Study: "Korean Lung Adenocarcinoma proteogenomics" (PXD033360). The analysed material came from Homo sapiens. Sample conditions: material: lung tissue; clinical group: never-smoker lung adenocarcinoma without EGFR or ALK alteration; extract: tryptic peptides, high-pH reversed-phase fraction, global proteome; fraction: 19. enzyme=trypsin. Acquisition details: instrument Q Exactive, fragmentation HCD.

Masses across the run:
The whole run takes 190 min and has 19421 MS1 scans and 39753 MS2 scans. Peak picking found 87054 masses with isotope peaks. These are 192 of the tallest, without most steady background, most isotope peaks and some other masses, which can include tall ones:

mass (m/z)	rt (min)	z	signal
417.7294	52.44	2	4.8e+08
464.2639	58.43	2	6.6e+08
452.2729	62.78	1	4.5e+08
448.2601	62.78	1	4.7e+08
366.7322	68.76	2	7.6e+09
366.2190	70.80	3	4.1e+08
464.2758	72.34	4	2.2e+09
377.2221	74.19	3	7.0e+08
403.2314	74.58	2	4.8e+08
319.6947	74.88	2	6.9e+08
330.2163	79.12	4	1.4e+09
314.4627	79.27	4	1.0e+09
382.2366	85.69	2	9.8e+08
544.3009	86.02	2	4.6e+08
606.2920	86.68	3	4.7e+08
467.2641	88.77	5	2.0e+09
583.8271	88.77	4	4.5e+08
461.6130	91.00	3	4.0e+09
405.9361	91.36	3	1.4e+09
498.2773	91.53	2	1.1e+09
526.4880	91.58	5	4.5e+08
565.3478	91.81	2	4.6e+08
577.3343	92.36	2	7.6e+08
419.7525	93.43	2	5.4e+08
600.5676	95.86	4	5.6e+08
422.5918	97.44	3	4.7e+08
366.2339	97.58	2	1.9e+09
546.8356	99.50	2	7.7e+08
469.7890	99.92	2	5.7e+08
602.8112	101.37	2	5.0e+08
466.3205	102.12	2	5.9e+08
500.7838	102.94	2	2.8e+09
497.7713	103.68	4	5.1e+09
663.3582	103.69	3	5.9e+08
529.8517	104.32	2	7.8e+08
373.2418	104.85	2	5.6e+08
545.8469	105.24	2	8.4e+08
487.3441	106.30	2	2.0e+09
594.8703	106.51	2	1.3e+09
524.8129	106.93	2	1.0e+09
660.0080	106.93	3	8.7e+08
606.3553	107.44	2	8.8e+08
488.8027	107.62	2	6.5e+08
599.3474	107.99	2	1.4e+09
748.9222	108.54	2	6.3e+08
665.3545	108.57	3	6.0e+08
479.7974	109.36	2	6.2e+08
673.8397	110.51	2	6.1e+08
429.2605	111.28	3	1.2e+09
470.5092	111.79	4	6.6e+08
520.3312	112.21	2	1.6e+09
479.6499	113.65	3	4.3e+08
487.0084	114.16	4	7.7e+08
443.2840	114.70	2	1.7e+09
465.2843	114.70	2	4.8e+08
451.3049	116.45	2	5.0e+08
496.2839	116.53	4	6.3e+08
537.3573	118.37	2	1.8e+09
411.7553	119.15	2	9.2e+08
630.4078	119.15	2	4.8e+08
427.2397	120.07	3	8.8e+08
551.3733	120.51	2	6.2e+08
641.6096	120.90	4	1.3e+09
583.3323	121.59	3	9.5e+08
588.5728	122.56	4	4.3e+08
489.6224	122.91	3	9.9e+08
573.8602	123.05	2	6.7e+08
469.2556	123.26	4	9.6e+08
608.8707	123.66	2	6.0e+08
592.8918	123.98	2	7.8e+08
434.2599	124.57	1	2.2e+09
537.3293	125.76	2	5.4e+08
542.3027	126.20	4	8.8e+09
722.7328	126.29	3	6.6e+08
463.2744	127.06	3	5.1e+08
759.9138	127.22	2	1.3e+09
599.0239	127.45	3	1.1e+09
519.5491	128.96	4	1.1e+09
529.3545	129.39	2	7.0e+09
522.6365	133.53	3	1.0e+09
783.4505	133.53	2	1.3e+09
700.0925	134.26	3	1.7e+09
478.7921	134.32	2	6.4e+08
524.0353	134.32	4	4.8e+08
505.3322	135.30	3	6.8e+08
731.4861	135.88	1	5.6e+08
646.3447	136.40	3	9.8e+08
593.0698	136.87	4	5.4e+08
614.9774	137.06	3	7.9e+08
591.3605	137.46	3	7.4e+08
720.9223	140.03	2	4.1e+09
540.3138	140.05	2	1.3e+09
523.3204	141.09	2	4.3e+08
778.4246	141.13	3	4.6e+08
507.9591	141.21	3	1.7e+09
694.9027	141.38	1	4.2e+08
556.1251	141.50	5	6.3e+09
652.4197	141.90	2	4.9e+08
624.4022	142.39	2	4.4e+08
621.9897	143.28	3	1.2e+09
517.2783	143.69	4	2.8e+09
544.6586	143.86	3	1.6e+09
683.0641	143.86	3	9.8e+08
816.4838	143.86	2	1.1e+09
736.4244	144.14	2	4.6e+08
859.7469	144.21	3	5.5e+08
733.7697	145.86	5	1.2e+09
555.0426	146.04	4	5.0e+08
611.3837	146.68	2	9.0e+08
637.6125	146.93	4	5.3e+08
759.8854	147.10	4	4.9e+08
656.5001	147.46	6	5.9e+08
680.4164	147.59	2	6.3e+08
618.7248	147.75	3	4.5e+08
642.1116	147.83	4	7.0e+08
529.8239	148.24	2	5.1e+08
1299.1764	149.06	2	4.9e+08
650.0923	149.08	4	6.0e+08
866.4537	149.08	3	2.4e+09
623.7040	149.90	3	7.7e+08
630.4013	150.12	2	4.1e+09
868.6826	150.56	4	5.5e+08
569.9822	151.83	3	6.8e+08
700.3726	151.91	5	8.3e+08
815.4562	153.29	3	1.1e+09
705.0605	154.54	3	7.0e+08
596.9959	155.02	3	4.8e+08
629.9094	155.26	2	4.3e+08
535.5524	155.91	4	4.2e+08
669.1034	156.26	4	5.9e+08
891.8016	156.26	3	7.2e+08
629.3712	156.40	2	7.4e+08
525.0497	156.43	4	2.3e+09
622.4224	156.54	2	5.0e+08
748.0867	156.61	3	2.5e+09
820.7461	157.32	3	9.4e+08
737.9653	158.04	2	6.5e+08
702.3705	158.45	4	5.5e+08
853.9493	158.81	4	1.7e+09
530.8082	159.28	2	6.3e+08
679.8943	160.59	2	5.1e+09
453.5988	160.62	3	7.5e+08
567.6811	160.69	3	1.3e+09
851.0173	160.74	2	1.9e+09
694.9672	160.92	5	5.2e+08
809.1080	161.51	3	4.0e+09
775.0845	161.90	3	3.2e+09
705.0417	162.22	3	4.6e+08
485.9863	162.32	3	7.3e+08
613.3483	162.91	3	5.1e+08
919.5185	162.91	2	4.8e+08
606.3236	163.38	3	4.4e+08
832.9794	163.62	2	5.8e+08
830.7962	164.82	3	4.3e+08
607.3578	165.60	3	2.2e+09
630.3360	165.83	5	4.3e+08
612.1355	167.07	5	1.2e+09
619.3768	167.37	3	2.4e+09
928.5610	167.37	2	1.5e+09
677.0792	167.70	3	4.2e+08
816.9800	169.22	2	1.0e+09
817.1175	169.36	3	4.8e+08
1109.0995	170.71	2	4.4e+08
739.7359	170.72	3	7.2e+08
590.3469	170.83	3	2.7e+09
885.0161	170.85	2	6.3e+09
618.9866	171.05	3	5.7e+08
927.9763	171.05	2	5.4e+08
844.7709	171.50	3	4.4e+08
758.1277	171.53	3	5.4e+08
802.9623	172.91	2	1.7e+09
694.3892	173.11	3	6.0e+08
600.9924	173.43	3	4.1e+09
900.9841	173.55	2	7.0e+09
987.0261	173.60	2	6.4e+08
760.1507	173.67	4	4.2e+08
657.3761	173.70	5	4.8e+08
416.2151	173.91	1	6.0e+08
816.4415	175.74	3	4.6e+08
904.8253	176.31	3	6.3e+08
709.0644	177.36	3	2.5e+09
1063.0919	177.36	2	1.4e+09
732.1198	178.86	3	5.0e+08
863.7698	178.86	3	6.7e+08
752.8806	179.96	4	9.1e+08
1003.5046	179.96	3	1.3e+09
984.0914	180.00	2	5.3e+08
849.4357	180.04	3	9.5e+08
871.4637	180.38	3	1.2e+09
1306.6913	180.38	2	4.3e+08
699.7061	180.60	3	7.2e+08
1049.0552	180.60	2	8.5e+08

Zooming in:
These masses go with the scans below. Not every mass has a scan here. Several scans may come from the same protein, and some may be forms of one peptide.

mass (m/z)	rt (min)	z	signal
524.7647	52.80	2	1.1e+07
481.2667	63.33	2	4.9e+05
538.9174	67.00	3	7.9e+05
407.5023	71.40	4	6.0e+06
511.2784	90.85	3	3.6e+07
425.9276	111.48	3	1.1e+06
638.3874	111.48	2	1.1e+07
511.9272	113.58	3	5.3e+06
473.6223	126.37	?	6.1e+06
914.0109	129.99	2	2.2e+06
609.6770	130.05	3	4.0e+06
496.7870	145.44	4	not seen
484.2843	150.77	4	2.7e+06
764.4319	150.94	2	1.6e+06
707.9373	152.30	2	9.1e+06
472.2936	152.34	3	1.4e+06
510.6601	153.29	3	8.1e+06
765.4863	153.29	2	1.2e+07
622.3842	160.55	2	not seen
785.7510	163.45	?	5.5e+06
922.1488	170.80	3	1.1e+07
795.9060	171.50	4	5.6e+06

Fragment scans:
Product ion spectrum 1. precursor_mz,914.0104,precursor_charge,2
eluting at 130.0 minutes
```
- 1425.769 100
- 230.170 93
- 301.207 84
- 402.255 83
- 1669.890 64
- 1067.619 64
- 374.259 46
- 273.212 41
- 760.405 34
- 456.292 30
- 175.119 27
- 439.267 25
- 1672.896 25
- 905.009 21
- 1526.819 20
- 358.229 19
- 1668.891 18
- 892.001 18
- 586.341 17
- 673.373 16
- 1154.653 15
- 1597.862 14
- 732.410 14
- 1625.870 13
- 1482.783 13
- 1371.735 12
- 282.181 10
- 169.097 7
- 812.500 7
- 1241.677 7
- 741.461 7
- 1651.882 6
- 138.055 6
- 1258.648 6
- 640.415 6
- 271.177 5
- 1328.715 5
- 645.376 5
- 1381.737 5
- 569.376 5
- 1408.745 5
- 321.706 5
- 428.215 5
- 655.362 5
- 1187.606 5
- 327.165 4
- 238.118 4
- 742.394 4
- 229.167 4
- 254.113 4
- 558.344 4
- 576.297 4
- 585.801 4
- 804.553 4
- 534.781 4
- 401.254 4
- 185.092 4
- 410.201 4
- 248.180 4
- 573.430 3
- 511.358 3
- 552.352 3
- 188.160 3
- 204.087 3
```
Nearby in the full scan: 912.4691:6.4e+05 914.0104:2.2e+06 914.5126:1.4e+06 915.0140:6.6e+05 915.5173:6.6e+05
Matched peaks: y1 +R at 175.119; y4 +PAL at 456.292; y5 +L at 569.376; y6 +A at 640.415; y7 +T at 741.461; y8 +A at 812.500; y11 +PGT at 1067.619; y12 +S at 1154.653; y13 +S at 1241.677; y14 +S at 1328.715; y15 +P at 1425.769; y16 +T at 1526.819; b1 +[+229.1629]-A at 301.207; b2 +T at 402.255; b4 +PS at 586.341; b5 +S at 673.373; b6 +S at 760.405; b11 at 1187.606; b12 +A at 1258.648; b13 +L at 1371.735; y2-NH3 at 271.177; y4-NH3 at 439.267; y5-NH3 at 552.352; y15-NH3 at 1408.745; b5-H2O at 655.362; b6-H2O at 742.394; a1 at 273.212; a2 at 374.259; a4 at 558.344; a5 at 645.376; a6 at 732.410; precursor-H2O²⁺ at 905.009; int(PA) at 169.097; int(PS) at 185.092; int(ALP) at 282.181; int(PGTA) at 327.165; int(PGTAT) at 428.215; intact tag at 230.170
Likeliest peptide: [+229.1629]-ATPSSSPGTATALPALR - high
Source protein: Mucin-5B (MUC5B, Q9HC84)

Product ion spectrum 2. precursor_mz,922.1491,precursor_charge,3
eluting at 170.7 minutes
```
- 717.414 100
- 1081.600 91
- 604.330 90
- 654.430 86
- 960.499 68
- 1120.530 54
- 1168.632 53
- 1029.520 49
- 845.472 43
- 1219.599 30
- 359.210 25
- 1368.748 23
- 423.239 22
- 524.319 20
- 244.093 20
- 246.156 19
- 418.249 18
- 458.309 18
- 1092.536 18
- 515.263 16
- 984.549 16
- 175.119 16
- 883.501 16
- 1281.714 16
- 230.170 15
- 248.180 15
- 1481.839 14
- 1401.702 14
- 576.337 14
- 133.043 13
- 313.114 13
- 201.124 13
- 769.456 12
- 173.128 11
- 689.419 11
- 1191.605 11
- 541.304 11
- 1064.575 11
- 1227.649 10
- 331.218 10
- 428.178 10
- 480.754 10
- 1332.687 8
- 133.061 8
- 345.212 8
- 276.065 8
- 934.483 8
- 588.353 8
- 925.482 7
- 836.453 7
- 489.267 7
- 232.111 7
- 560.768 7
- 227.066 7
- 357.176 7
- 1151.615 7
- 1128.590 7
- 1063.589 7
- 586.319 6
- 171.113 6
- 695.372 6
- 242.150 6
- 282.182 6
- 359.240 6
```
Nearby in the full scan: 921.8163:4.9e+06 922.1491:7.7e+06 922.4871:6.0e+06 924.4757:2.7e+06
Matched peaks: y1 +R at 175.119; y2 +A at 246.156; y3 +I at 359.240; y4 +V at 458.309; b1 +[+229.1629]-T at 331.218; b2 +S at 418.249; b3 +W at 604.330; b4 +L at 717.414; b5 +Q at 845.472; b6 +D at 960.499; b7 +C[+57.0215] at 1120.530; b8 +V at 1219.599; b9 +L at 1332.687; y6-CH4SO at 654.430; y7-CH4SO at 769.456; y8-CH4SO at 883.501; y9-CH4SO at 984.549; y10-CH4SO at 1081.600; y11-CH4SO at 1168.632; y12-CH4SO at 1281.714; y13-CH4SO at 1368.748; y14-CH4SO at 1481.839; b3-H2O at 586.319; b10-H2O at 1401.702; a3 at 576.337; a4 at 689.419; a7 at 1092.536; a8 at 1191.605; int(LS-CO) at 173.128; int(LS) at 201.124; int(LQ) at 242.150; int(QD) at 244.093; int(DC[+57.0215]) at 276.065; int(LQD) at 357.176; int(PTND) at 428.178; int(SWLQ) at 515.263; immonium C(cam) at 133.043; intact tag at 230.170
Likeliest peptide: [+229.1629]-TSWLQDC[+57.0215]VLSLSPTNDLM[+15.9949]VIAR - high
Source protein: Rab3 GTPase-activating protein non-catalytic subunit (RAB3GAP2, Q9H2M9)

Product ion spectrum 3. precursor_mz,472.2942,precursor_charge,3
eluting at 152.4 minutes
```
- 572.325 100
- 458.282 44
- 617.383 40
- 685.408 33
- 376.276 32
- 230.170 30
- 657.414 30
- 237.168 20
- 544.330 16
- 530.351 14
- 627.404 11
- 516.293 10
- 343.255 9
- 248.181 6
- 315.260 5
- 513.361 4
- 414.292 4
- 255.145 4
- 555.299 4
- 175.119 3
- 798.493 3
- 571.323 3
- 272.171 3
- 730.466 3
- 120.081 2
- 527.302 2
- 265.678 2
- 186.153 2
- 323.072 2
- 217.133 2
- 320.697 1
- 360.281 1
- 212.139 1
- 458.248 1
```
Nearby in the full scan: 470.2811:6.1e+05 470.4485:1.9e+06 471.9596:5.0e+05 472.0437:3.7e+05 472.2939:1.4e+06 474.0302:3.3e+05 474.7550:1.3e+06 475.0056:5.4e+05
Matched peaks: y1 +K[+229.1629] at 376.276; y2²⁺ +P at 237.168; y3 +G at 530.351; y3²⁺ at 265.678; y4 +S at 617.383; y5 +L at 730.466; b1 +[+229.1629]-L at 343.255; b2 +D at 458.282; b3 +N at 572.325; b4 +I at 685.408; b5 +L at 798.493; b3-NH3 at 555.299; a1 at 315.260; a3 at 544.330; a4 at 657.414; intact tag at 230.170
Likeliest peptide: [+229.1629]-LDNILSGPK[+229.1629] - high
Source protein: DENN domain-containing protein 4C (DENND4C, Q5VZ89)

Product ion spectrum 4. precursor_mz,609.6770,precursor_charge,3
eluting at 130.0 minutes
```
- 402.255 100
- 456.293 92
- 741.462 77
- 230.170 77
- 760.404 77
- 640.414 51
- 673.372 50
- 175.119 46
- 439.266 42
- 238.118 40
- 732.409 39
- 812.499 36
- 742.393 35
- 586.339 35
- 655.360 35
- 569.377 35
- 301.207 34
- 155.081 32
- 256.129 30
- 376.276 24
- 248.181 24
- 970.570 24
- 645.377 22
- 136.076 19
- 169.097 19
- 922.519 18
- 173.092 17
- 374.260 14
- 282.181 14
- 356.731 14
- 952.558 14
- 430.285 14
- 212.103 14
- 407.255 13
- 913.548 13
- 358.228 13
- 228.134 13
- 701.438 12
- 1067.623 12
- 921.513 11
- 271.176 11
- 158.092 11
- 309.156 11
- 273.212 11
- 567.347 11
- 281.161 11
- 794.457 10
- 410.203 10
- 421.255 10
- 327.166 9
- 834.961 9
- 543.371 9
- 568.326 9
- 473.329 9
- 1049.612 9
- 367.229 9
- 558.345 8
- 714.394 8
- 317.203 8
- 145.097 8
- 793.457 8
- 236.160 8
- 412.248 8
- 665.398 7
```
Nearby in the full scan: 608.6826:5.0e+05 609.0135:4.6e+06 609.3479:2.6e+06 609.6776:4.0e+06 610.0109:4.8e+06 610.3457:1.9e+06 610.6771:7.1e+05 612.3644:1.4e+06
Same neutral mass as scan 1, in a different charge state and at about the same time. The peaks in common include that scan's b6, y1, y4, y5, y6, y7, y8 and y11.
Matched peaks: y1 +R at 175.119; y4 +PAL at 456.293; y5 +L at 569.377; y6 +A at 640.414; y7 +T at 741.462; y8 +A at 812.499; y9 +T at 913.548; y10 +G at 970.570; y11 +P at 1067.623; b1 +[+229.1629]-A at 301.207; b2 +T at 402.255; b4 +PS at 586.339; b5 +S at 673.372; b6 +S at 760.404; y1-NH3 at 158.092; y2-NH3 at 271.176; y4-NH3 at 439.266; y10-H2O at 952.558; y11-H2O at 1049.612; b4-H2O at 568.326; b5-H2O at 655.360; b6-H2O at 742.393; a1 at 273.212; a2 at 374.260; a4 at 558.345; a5 at 645.377; a6 at 732.409; int(TA-CO) at 145.097; int(PG) at 155.081; int(PA) at 169.097; int(TA) at 173.092; int(PGT-H2O) at 238.118; int(PGT) at 256.129; int(ALP) at 282.181; int(PGTA) at 327.166; intact tag at 230.170
Likeliest peptide: [+229.1629]-ATPSSSPGTATALPALR - high
Source protein: Mucin-5B (MUC5B, Q9HC84)

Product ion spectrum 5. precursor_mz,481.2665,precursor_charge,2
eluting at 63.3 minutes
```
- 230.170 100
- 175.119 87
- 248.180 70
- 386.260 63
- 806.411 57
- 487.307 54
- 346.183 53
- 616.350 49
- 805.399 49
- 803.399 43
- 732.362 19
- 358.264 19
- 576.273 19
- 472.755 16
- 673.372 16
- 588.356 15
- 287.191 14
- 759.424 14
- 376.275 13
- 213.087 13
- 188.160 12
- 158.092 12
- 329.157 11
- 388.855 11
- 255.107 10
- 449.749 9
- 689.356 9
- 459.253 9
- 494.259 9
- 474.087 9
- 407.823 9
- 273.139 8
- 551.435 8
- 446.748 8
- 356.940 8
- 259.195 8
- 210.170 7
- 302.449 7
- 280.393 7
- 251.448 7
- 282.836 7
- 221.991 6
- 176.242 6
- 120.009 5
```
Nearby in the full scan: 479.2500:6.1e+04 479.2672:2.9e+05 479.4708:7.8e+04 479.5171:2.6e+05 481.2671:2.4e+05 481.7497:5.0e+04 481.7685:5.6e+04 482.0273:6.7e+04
Matched peaks: y1 +R at 175.119; y3 +GN at 346.183; y5 +TE at 576.273; b1 +[+229.1629]-G at 287.191; b2 +V at 386.260; b3 +T at 487.307; b4 +E at 616.350; b5 +G at 673.372; y1-NH3 at 158.092; y3-NH3 at 329.157; a1 at 259.195; a2 at 358.264; a4 at 588.356; precursor-NH3²⁺ at 472.755; intact tag at 230.170
Likeliest peptide: [+229.1629]-GVTEGNR - fairly high
Source protein: SPATS2-like protein (SPATS2L, Q9NUQ6)

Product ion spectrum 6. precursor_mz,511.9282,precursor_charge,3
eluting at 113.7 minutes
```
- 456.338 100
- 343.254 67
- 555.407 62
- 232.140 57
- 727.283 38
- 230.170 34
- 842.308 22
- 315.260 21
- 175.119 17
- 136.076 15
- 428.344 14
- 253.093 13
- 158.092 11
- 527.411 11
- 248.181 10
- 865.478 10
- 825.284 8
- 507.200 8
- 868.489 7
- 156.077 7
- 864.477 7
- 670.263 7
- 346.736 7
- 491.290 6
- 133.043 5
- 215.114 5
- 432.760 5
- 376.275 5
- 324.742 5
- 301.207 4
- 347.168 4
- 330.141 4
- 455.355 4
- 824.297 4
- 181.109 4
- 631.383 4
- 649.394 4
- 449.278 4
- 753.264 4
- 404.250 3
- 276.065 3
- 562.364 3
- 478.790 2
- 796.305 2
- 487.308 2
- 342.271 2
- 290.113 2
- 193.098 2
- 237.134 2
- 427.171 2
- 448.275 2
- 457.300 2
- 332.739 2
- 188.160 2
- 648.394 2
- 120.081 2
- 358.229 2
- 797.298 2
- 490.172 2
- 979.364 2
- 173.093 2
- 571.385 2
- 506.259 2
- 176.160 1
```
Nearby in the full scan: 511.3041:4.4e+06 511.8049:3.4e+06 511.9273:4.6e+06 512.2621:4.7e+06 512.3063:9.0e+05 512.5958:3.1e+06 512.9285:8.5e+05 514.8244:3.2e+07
Matched peaks: y1 +R at 175.119; y2 +G at 232.140; y3 +D at 347.168; y4 +C[+57.0215] at 507.200; y5 +Y at 670.263; y6 +G at 727.283; y7 +N[+0.9840] at 842.308; y8 +H at 979.364; b1 +[+229.1629]-L at 343.254; b2 +I at 456.338; b3 +V at 555.407; b4²⁺ +H at 346.736; b5²⁺ +N[+0.9840] at 404.250; b6²⁺ +G at 432.760; y1-NH3 at 158.092; y2-NH3 at 215.114; y3-NH3 at 330.141; y4-NH3 at 490.172; y7-H2O at 824.297; y7-NH3 at 825.284; a1 at 315.260; a2 at 428.344; a3 at 527.411; int(VH) at 237.134; int(HN[+0.9840]) at 253.093; int(C[+57.0215]D) at 276.065; immonium C(cam) at 133.043; immonium Y at 136.076; intact tag at 230.170
Likeliest peptide: [+229.1629]-LIVHN[+0.9840]GYC[+57.0215]DGR - high
Source protein: Retinol-binding protein 4 (RBP4, P02753)

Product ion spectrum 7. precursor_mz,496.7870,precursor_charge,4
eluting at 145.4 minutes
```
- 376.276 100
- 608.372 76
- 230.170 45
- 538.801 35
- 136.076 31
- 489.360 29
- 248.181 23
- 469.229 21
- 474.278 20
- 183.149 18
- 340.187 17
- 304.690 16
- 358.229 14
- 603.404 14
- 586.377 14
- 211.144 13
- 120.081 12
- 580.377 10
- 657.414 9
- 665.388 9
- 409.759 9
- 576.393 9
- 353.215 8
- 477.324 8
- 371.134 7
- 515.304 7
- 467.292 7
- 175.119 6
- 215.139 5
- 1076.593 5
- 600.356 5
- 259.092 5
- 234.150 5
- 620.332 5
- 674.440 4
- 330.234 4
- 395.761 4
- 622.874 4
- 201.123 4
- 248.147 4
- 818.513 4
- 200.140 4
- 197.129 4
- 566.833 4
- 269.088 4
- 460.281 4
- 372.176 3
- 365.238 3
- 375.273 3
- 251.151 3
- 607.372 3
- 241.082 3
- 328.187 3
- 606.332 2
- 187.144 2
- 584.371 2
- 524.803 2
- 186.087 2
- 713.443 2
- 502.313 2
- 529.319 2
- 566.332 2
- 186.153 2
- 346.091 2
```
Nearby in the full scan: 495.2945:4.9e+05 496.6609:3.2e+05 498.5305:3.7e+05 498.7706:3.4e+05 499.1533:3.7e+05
Matched peaks: y1 +K[+229.1629] at 376.276; y2 +L at 489.360; y3 +N at 603.404; y4 +A at 674.440; b1 +[+229.1629]-Q at 358.229; b2²⁺ +H at 248.147; b3 +I at 608.372; b3²⁺ at 304.690; b4²⁺ +P at 353.215; b5 +L at 818.513; b5²⁺ at 409.759; b6²⁺ +E at 474.278; b7 +E at 1076.593; b7²⁺ at 538.801; b8²⁺ +Y at 620.332; y3-NH3 at 586.377; y4-NH3 at 657.414; a1 at 330.234; a2 at 467.292; a3 at 580.377; int(IP-CO) at 183.149; int(AN) at 186.087; int(IP) at 211.144; int(EE-H2O) at 241.082; int(HI) at 251.151; int(EE) at 259.092; int(PLE) at 340.187; int(LEE) at 372.176; int(PLEE) at 469.229; immonium Y at 136.076; intact tag at 230.170
Likeliest peptide: [+229.1629]-QHIPLEEYAANLK[+229.1629] - high
Source protein: Isoamyl acetate-hydrolyzing esterase 1 homolog (IAH1, Q2TAA2)

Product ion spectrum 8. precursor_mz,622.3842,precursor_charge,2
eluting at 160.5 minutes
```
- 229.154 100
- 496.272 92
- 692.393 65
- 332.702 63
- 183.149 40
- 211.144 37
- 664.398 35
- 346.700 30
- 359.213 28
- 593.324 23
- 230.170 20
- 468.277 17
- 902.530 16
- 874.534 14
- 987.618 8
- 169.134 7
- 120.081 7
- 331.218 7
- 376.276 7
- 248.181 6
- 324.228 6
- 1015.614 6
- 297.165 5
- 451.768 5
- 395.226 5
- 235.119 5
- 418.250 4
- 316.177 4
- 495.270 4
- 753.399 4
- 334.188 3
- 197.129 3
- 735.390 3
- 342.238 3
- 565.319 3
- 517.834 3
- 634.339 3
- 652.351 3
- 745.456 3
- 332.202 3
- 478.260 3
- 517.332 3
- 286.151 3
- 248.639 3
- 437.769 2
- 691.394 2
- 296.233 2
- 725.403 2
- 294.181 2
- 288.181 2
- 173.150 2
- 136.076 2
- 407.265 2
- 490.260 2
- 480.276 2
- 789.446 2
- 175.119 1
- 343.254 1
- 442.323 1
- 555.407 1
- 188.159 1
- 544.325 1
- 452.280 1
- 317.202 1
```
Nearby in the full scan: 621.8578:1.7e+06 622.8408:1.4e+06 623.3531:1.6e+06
Matched peaks: y2 +PI at 229.154; y3 +L at 342.238; b1 +[+229.1629]-E at 359.213; b2 +H at 496.272; b3 +P at 593.324; b4 +V at 692.393; b4²⁺ at 346.700; b5 +P at 789.446; b5²⁺ at 395.226; b6 +L at 902.530; b6²⁺ at 451.768; b7 +L at 1015.614; y2-H2O at 211.144; y3-H2O at 324.228; b2-H2O at 478.260; a1 at 331.218; a2 at 468.277; a4 at 664.398; a6 at 874.534; a7 at 987.618; int(PV-CO) at 169.134; int(PV) at 197.129; int(HP) at 235.119; int(PVP) at 294.181; int(HPV) at 334.188; int(PVPL) at 407.265; intact tag at 230.170
Likeliest peptide: [+229.1629]-EHPVPLLPI - high
Source protein: Hematopoietic lineage cell-specific protein (HCLS1, P14317)

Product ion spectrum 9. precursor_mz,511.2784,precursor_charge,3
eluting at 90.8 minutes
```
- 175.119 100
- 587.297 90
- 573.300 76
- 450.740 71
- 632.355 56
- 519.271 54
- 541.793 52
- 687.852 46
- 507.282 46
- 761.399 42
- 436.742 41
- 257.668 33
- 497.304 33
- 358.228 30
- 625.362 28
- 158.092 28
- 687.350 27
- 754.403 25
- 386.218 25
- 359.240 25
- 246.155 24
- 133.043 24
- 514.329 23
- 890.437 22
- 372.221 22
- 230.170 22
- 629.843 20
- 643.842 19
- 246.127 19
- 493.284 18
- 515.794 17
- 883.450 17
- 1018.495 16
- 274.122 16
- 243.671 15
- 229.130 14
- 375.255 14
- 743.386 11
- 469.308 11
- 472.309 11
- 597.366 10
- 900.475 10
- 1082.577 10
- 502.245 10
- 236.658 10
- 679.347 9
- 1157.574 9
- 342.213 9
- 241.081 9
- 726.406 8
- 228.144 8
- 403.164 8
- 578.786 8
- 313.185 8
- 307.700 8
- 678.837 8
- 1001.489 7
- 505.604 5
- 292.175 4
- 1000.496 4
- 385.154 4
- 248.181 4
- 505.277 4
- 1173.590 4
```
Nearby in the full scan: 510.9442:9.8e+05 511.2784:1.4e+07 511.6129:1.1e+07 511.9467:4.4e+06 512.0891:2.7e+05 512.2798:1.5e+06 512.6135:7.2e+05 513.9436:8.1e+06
Matched peaks: y1 +R at 175.119; y2 +A at 246.155; y3 +L at 359.240; y4 +C[+57.0215] at 519.271; y5 +L at 632.355; y6 +E at 761.399; y7 +E at 890.437; y8 +Q at 1018.495; b1 +[+229.1629]-Q at 358.228; b2 +R at 514.329; b2²⁺ at 257.668; b4²⁺ +QE at 386.218; b5 +E at 900.475; b5²⁺ at 450.740; b6²⁺ +L at 507.282; b7 +C[+57.0215] at 1173.590; b7²⁺ at 587.297; b8²⁺ +L at 643.842; y1-NH3 at 158.092; y2-H2O at 228.144; y2-NH3 at 229.130; y3-NH3 at 342.213; y4-NH3 at 502.245; y6-H2O at 743.386; y8-H2O at 1000.496; y9-NH3 at 1157.574; b2-NH3 at 497.304; b3-NH3 at 625.362; b3-NH3²⁺ at 313.185; b4-NH3 at 754.403; b5-NH3 at 883.450; b7-NH3²⁺ at 578.786; precursor-H2O³⁺ at 505.277; precursor-NH3³⁺ at 505.604; int(LC[+57.0215]-CO) at 246.127; int(LC[+57.0215]) at 274.122; int(ELC[+57.0215]-H2O) at 385.154; int(ELC[+57.0215]) at 403.164; immonium C(cam) at 133.043; intact tag at 230.170
Likeliest peptide: [+229.1629]-QRQEELC[+57.0215]LAR - high
Source protein: Retinol-binding protein 4 (RBP4, P02753)

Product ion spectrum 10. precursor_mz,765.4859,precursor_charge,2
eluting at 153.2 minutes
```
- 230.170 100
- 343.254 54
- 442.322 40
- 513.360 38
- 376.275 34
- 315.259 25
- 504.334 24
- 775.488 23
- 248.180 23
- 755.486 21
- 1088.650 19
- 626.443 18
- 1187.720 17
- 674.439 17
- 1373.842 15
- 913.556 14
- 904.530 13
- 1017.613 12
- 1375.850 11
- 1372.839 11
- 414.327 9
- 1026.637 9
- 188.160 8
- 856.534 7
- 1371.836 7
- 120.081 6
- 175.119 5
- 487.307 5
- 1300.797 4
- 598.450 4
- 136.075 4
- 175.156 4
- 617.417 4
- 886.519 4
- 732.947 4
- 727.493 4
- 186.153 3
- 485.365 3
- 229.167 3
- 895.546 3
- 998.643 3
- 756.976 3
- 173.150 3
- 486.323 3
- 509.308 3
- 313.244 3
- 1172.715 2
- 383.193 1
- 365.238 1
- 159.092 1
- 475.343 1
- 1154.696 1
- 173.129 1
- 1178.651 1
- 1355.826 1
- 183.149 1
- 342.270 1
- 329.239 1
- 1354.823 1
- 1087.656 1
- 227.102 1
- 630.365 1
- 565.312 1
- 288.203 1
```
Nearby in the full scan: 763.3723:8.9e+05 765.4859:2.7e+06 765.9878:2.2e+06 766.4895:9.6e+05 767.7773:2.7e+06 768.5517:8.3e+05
Matched peaks: y1 +K[+229.1629] at 376.275; y2 +Q at 504.334; y3 +I at 617.417; y4 +G at 674.439; y5 +T at 775.488; y6 +E at 904.530; y7 +L at 1017.613; y7²⁺ at 509.308; y8 +A at 1088.650; y9 +V at 1187.720; b1 +[+229.1629]-L at 343.254; b2 +V at 442.322; b3 +A at 513.360; b4 +L at 626.443; b5 +E at 755.486; b6 +T at 856.534; b7 +G at 913.556; b8 +I at 1026.637; b9 +Q at 1154.696; y2-H2O at 486.323; y2-NH3 at 487.307; y6-H2O at 886.519; b7-H2O at 895.546; a1 at 315.259; a2 at 414.327; a3 at 485.365; a4 at 598.450; a5 at 727.493; a8 at 998.643; precursor-NH3²⁺ at 756.976; intact tag at 230.170
Likeliest peptide: [+229.1629]-LVALETGIQK[+229.1629] - high
Source protein: Pleckstrin homology-like domain family B member 1 (PHLDB1, Q86UU1)

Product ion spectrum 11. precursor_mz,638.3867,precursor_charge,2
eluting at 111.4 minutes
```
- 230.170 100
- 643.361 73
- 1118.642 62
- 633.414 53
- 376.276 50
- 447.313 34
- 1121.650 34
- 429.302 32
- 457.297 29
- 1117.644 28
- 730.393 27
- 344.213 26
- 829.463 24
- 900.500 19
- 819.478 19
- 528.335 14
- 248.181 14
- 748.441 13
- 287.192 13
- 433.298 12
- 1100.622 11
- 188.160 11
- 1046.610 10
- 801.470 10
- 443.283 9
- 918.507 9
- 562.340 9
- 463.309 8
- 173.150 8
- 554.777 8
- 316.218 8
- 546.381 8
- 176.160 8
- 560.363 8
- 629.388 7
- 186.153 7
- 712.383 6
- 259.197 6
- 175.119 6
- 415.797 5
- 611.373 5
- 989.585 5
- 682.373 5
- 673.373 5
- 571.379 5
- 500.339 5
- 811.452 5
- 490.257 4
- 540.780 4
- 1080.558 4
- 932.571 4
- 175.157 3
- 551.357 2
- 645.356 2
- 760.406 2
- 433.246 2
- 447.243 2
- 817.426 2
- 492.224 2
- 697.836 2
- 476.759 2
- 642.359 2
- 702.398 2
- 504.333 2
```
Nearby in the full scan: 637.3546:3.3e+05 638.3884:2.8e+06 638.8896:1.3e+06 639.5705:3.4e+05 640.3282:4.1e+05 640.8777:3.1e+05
Matched peaks: y1 +K[+229.1629] at 376.276; y2 +A at 447.313; y3 +V at 546.381; y4 +S at 633.414; y5 +D at 748.441; y6 +A at 819.478; y7 +I at 932.571; y8 +G at 989.585; b1 +[+229.1629]-G at 287.192; b2 +G at 344.213; b3 +I at 457.297; b4 +A at 528.335; b5 +D at 643.361; b6 +S at 730.393; b7 +V at 829.463; b8 +A at 900.500; y6-H2O at 801.470; b6-H2O at 712.383; b7-H2O at 811.452; a1 at 259.197; a2 at 316.218; a3 at 429.302; a4 at 500.339; a6 at 702.398; precursor-H2O²⁺ at 629.388; intact tag at 230.170
Likeliest peptide: [+229.1629]-GGIADSVAK[+229.1629] - high
Source protein: Rab3 GTPase-activating protein non-catalytic subunit (RAB3GAP2, Q9H2M9)

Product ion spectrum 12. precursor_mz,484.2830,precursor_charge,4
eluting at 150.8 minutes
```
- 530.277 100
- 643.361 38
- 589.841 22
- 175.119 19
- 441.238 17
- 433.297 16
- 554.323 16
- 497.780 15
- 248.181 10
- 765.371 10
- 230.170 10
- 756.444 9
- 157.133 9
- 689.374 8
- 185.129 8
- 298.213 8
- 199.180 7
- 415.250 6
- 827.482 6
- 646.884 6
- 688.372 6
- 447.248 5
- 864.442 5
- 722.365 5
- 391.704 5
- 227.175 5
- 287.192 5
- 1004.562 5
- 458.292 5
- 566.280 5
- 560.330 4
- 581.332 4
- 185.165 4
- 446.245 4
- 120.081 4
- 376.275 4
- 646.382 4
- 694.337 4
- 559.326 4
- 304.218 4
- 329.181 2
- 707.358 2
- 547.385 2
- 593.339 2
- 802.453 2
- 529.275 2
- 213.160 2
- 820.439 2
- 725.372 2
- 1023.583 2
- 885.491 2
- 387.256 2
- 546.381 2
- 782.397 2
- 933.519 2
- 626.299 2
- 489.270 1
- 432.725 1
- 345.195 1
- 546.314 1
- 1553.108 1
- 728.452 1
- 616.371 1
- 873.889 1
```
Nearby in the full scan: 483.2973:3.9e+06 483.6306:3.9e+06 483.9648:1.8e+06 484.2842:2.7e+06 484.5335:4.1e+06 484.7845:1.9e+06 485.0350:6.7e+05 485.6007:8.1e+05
Matched peaks: y1 +R at 175.119; y3 +RD at 446.245; y6 +AQH at 782.397; y6²⁺ at 391.704; y7²⁺ +V at 441.238; y8²⁺ +I at 497.780; y9²⁺ +L at 554.323; y10²⁺ +A at 589.841; y11²⁺ +L at 646.382; b1 +[+229.1629]-G at 287.192; b2 +Q at 415.250; b3 +D at 530.277; b4 +L at 643.361; b5 +L at 756.444; b6 +A at 827.482; y4-NH3 at 566.280; y5-NH3 at 694.337; y6-NH3 at 765.371; y7-NH3 at 864.442; y7-NH3²⁺ at 432.725; y8-NH3²⁺ at 489.270; y10-NH3²⁺ at 581.332; a2 at 387.256; a5 at 728.452; int(LA-CO) at 157.133; int(LA) at 185.129; int(IV-CO) at 185.165; int(LL-CO) at 199.180; int(IV) at 213.160; int(LL) at 227.175; int(LLA) at 298.213; intact tag at 230.170; y11²⁺+i at 646.884
Likeliest peptide: [+229.1629]-GQDLLALIVAQHRDR - high
Source protein: Chromodomain-helicase-DNA-binding protein 1-like (CHD1L, Q86WJ1)

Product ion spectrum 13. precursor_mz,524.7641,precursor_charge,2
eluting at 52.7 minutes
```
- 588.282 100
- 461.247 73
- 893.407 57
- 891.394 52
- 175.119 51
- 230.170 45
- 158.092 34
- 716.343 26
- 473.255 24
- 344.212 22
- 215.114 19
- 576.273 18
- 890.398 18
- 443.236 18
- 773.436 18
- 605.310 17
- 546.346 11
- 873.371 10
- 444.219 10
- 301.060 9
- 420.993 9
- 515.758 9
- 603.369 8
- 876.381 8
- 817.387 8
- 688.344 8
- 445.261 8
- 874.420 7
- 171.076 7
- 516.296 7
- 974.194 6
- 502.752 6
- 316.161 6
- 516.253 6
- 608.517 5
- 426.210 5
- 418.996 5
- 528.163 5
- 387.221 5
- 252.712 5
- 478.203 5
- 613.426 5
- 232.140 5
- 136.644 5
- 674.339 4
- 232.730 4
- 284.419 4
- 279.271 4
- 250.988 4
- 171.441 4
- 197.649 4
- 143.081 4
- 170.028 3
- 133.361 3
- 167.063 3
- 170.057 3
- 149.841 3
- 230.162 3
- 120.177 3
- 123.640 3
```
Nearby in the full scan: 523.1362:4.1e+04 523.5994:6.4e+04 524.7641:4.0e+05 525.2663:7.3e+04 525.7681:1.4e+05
Matched peaks: y1 +R at 175.119; y2 +G at 232.140; y4 +QT at 461.247; y5 +D at 576.273; b1 +[+229.1629]-N at 344.212; b2 +E at 473.255; b3 +D at 588.282; b4 +Q at 716.343; b5 +T at 817.387; y1-NH3 at 158.092; y2-NH3 at 215.114; y3-NH3 at 316.161; y4-H2O at 443.236; y4-NH3 at 444.219; a2 at 445.261; a4 at 688.344; precursor-H2O²⁺ at 515.758; precursor-NH3²⁺ at 516.253; intact tag at 230.170
Likeliest peptide: [+229.1629]-NEDQTGR - high
Source protein: Mucin-5B (MUC5B, Q9HC84)

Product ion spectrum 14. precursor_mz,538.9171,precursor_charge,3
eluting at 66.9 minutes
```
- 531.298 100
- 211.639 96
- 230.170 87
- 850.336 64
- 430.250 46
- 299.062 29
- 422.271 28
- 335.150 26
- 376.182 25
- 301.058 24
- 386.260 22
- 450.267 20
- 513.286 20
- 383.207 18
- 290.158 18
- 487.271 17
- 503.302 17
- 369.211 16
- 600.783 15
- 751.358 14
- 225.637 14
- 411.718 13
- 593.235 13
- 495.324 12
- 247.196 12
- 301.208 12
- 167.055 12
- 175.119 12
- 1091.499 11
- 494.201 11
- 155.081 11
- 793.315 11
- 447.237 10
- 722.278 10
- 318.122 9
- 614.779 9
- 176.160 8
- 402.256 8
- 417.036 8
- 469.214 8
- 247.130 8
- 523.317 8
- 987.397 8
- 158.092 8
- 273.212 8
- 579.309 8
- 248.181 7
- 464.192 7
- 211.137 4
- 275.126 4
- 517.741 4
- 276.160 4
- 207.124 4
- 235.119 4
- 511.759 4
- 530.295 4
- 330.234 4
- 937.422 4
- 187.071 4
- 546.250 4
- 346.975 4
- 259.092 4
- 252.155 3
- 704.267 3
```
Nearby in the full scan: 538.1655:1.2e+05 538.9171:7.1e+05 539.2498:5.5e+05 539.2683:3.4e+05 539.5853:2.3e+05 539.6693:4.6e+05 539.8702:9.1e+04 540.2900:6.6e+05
Matched peaks: y1 +R at 175.119; y2 +C[+57.0215] at 335.150; y3 +E at 464.192; y4 +E at 593.235; y5 +E at 722.278; y6 +A at 793.315; y7 +G at 850.336; y8 +H at 987.397; y8²⁺ at 494.201; b1 +[+229.1629]-A at 301.208; b2 +E at 430.250; b3 +T at 531.298; b5²⁺ +PH at 383.207; b6²⁺ +G at 411.718; b7²⁺ +A at 447.237; b8²⁺ +E at 511.759; y1-NH3 at 158.092; y2-NH3 at 318.122; y5-H2O at 704.267; b3-H2O at 513.286; a1 at 273.212; a2 at 402.256; a3 at 503.302; int(PH-CO) at 207.124; int(PH) at 235.119; int(EE) at 259.092; intact tag at 230.170
Likeliest peptide: [+229.1629]-AETPHGAEEEC[+57.0215]R - high
Source protein: Transforming acidic coiled-coil-containing protein 3 (TACC3, Q9Y6A5)

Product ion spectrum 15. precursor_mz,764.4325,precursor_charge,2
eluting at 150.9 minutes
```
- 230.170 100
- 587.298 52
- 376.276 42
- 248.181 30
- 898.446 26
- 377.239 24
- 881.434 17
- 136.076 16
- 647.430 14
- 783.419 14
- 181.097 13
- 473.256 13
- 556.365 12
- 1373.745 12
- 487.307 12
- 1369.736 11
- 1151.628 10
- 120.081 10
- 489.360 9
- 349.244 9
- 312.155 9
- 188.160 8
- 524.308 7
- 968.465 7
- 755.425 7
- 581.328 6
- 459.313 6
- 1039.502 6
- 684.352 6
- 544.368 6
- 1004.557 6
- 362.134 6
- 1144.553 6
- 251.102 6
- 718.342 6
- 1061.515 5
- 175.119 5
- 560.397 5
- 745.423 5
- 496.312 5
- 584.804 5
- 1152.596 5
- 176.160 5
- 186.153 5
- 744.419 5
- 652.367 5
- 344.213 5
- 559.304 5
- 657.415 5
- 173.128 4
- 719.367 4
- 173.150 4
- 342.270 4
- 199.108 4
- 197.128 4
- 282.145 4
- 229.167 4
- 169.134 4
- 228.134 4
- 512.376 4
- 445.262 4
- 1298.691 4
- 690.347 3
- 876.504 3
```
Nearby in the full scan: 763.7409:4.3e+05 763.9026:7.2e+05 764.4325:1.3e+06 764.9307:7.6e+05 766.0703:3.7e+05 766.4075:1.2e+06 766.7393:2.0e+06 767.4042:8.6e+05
Matched peaks: y1 +K[+229.1629] at 376.276; y2 +L at 489.360; y3 +A at 560.397; y4 +S at 647.430; y6 +ND at 876.504; y8 +GA at 1004.557; y9 +F at 1151.628; b1 +[+229.1629]-F at 377.239; b2 +F at 524.308; b3 +G at 581.328; b4 +A at 652.367; b6 +ND at 881.434; b7 +S at 968.465; b8 +A at 1039.502; b9 +L at 1152.596; y5-NH3 at 745.423; a1 at 349.244; a2 at 496.312; precursor-H2O²⁺ at 755.425; immonium F at 120.081; intact tag at 230.170
Likeliest peptide: [+229.1629]-FFGANDSALK[+229.1629] - high
Source protein: Isoamyl acetate-hydrolyzing esterase 1 homolog (IAH1, Q2TAA2)

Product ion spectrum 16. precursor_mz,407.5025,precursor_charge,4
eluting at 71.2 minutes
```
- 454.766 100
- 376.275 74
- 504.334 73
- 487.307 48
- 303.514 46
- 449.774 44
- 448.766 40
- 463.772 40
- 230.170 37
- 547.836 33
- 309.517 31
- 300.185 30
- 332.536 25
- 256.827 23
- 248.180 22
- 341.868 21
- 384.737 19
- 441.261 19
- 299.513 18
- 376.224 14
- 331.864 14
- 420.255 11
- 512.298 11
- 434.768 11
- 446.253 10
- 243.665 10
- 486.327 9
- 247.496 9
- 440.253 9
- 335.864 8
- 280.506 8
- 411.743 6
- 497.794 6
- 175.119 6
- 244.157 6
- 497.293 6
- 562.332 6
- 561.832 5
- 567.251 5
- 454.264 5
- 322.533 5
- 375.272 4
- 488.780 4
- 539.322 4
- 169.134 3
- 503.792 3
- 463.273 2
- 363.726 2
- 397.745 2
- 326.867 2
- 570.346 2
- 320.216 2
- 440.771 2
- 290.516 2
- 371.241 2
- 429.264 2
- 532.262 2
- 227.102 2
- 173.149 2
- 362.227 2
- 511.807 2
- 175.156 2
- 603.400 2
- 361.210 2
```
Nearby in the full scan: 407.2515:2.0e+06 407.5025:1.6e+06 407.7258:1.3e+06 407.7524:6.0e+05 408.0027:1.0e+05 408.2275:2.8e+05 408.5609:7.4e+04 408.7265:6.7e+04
Matched peaks: y1 +K[+229.1629] at 376.275; y2 +Q at 504.334; y3 +V at 603.400; b3²⁺ +[+229.1629]-RRP at 320.216; b4²⁺ +E at 384.737; b4³⁺ at 256.827; b5²⁺ +A at 420.255; b5³⁺ at 280.506; b6²⁺ +S at 463.772; b6³⁺ at 309.517; b7²⁺ +P at 512.298; b7³⁺ at 341.868; b8²⁺ +V at 561.832; y2-H2O at 486.327; y2-NH3 at 487.307; y2-NH3²⁺ at 244.157; b4-NH3²⁺ at 376.224; b5-NH3²⁺ at 411.743; b6-H2O²⁺ at 454.766; int(PE) at 227.102; intact tag at 230.170; b8²⁺+i at 562.332
Likeliest peptide: [+229.1629]-RRPEASPVQK[+229.1629] via the M+1 peak - high
Source protein: MAP7 domain-containing protein 1 (MAP7D1, Q3KQU3)

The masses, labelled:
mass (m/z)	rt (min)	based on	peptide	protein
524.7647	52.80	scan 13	[+229.1629]-NEDQTGR	MUC5B
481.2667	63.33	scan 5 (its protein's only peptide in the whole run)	[+229.1629]-GVTEGNR	SPATS2L (rests on one peptide)
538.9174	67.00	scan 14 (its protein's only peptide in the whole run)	[+229.1629]-AETPHGAEEEC[+57.0215]R	TACC3 (rests on one peptide)
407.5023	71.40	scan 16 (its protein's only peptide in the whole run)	[+229.1629]-RRPEASPVQK[+229.1629] via the M+1 peak	MAP7D1 (rests on one peptide)
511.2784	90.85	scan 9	[+229.1629]-QRQEELC[+57.0215]LAR	RBP4
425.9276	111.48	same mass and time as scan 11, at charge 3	[+229.1629]-GGIADSVAK[+229.1629]	RAB3GAP2
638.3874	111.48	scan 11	[+229.1629]-GGIADSVAK[+229.1629]	RAB3GAP2
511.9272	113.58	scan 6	[+229.1629]-LIVHN[+0.9840]GYC[+57.0215]DGR	RBP4
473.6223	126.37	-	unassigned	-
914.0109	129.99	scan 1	[+229.1629]-ATPSSSPGTATALPALR	MUC5B
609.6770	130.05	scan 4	[+229.1629]-ATPSSSPGTATALPALR	MUC5B
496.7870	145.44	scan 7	[+229.1629]-QHIPLEEYAANLK[+229.1629]	IAH1
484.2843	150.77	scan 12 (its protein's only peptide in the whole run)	[+229.1629]-GQDLLALIVAQHRDR	CHD1L (rests on one peptide)
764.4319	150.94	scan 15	[+229.1629]-FFGANDSALK[+229.1629]	IAH1
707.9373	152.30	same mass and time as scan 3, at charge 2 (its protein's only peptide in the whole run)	[+229.1629]-LDNILSGPK[+229.1629]	DENND4C (rests on one peptide)
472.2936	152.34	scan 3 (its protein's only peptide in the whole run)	[+229.1629]-LDNILSGPK[+229.1629]	DENND4C (rests on one peptide)
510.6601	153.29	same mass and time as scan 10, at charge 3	[+229.1629]-LVALETGIQK[+229.1629]	PHLDB1
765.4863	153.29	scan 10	[+229.1629]-LVALETGIQK[+229.1629]	PHLDB1
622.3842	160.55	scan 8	[+229.1629]-EHPVPLLPI	HCLS1
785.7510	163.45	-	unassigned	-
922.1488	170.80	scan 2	[+229.1629]-TSWLQDC[+57.0215]VLSLSPTNDLM[+15.9949]VIAR	RAB3GAP2
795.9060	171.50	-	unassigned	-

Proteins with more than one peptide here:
- Scans 1, 4 and 13: 2 peptides of Mucin-5B (MUC5B, Q9HC84). These scans cover residues 1859-1865 and 1953-1969 of its 5762 residues.
- Scans 2 and 11: 2 peptides of Rab3 GTPase-activating protein non-catalytic subunit (RAB3GAP2, Q9H2M9). These scans cover residues 72-93 and 936-944 of its 1393 residues.
- Scans 6 and 9: 2 peptides of Retinol-binding protein 4 (RBP4, P02753). These scans cover residues 172-181 and 185-195 of its 201 residues.
- Scans 7 and 15: 2 peptides of Isoamyl acetate-hydrolyzing esterase 1 homolog (IAH1, Q2TAA2). These scans cover residues 85-94 and 100-112 of its 248 residues.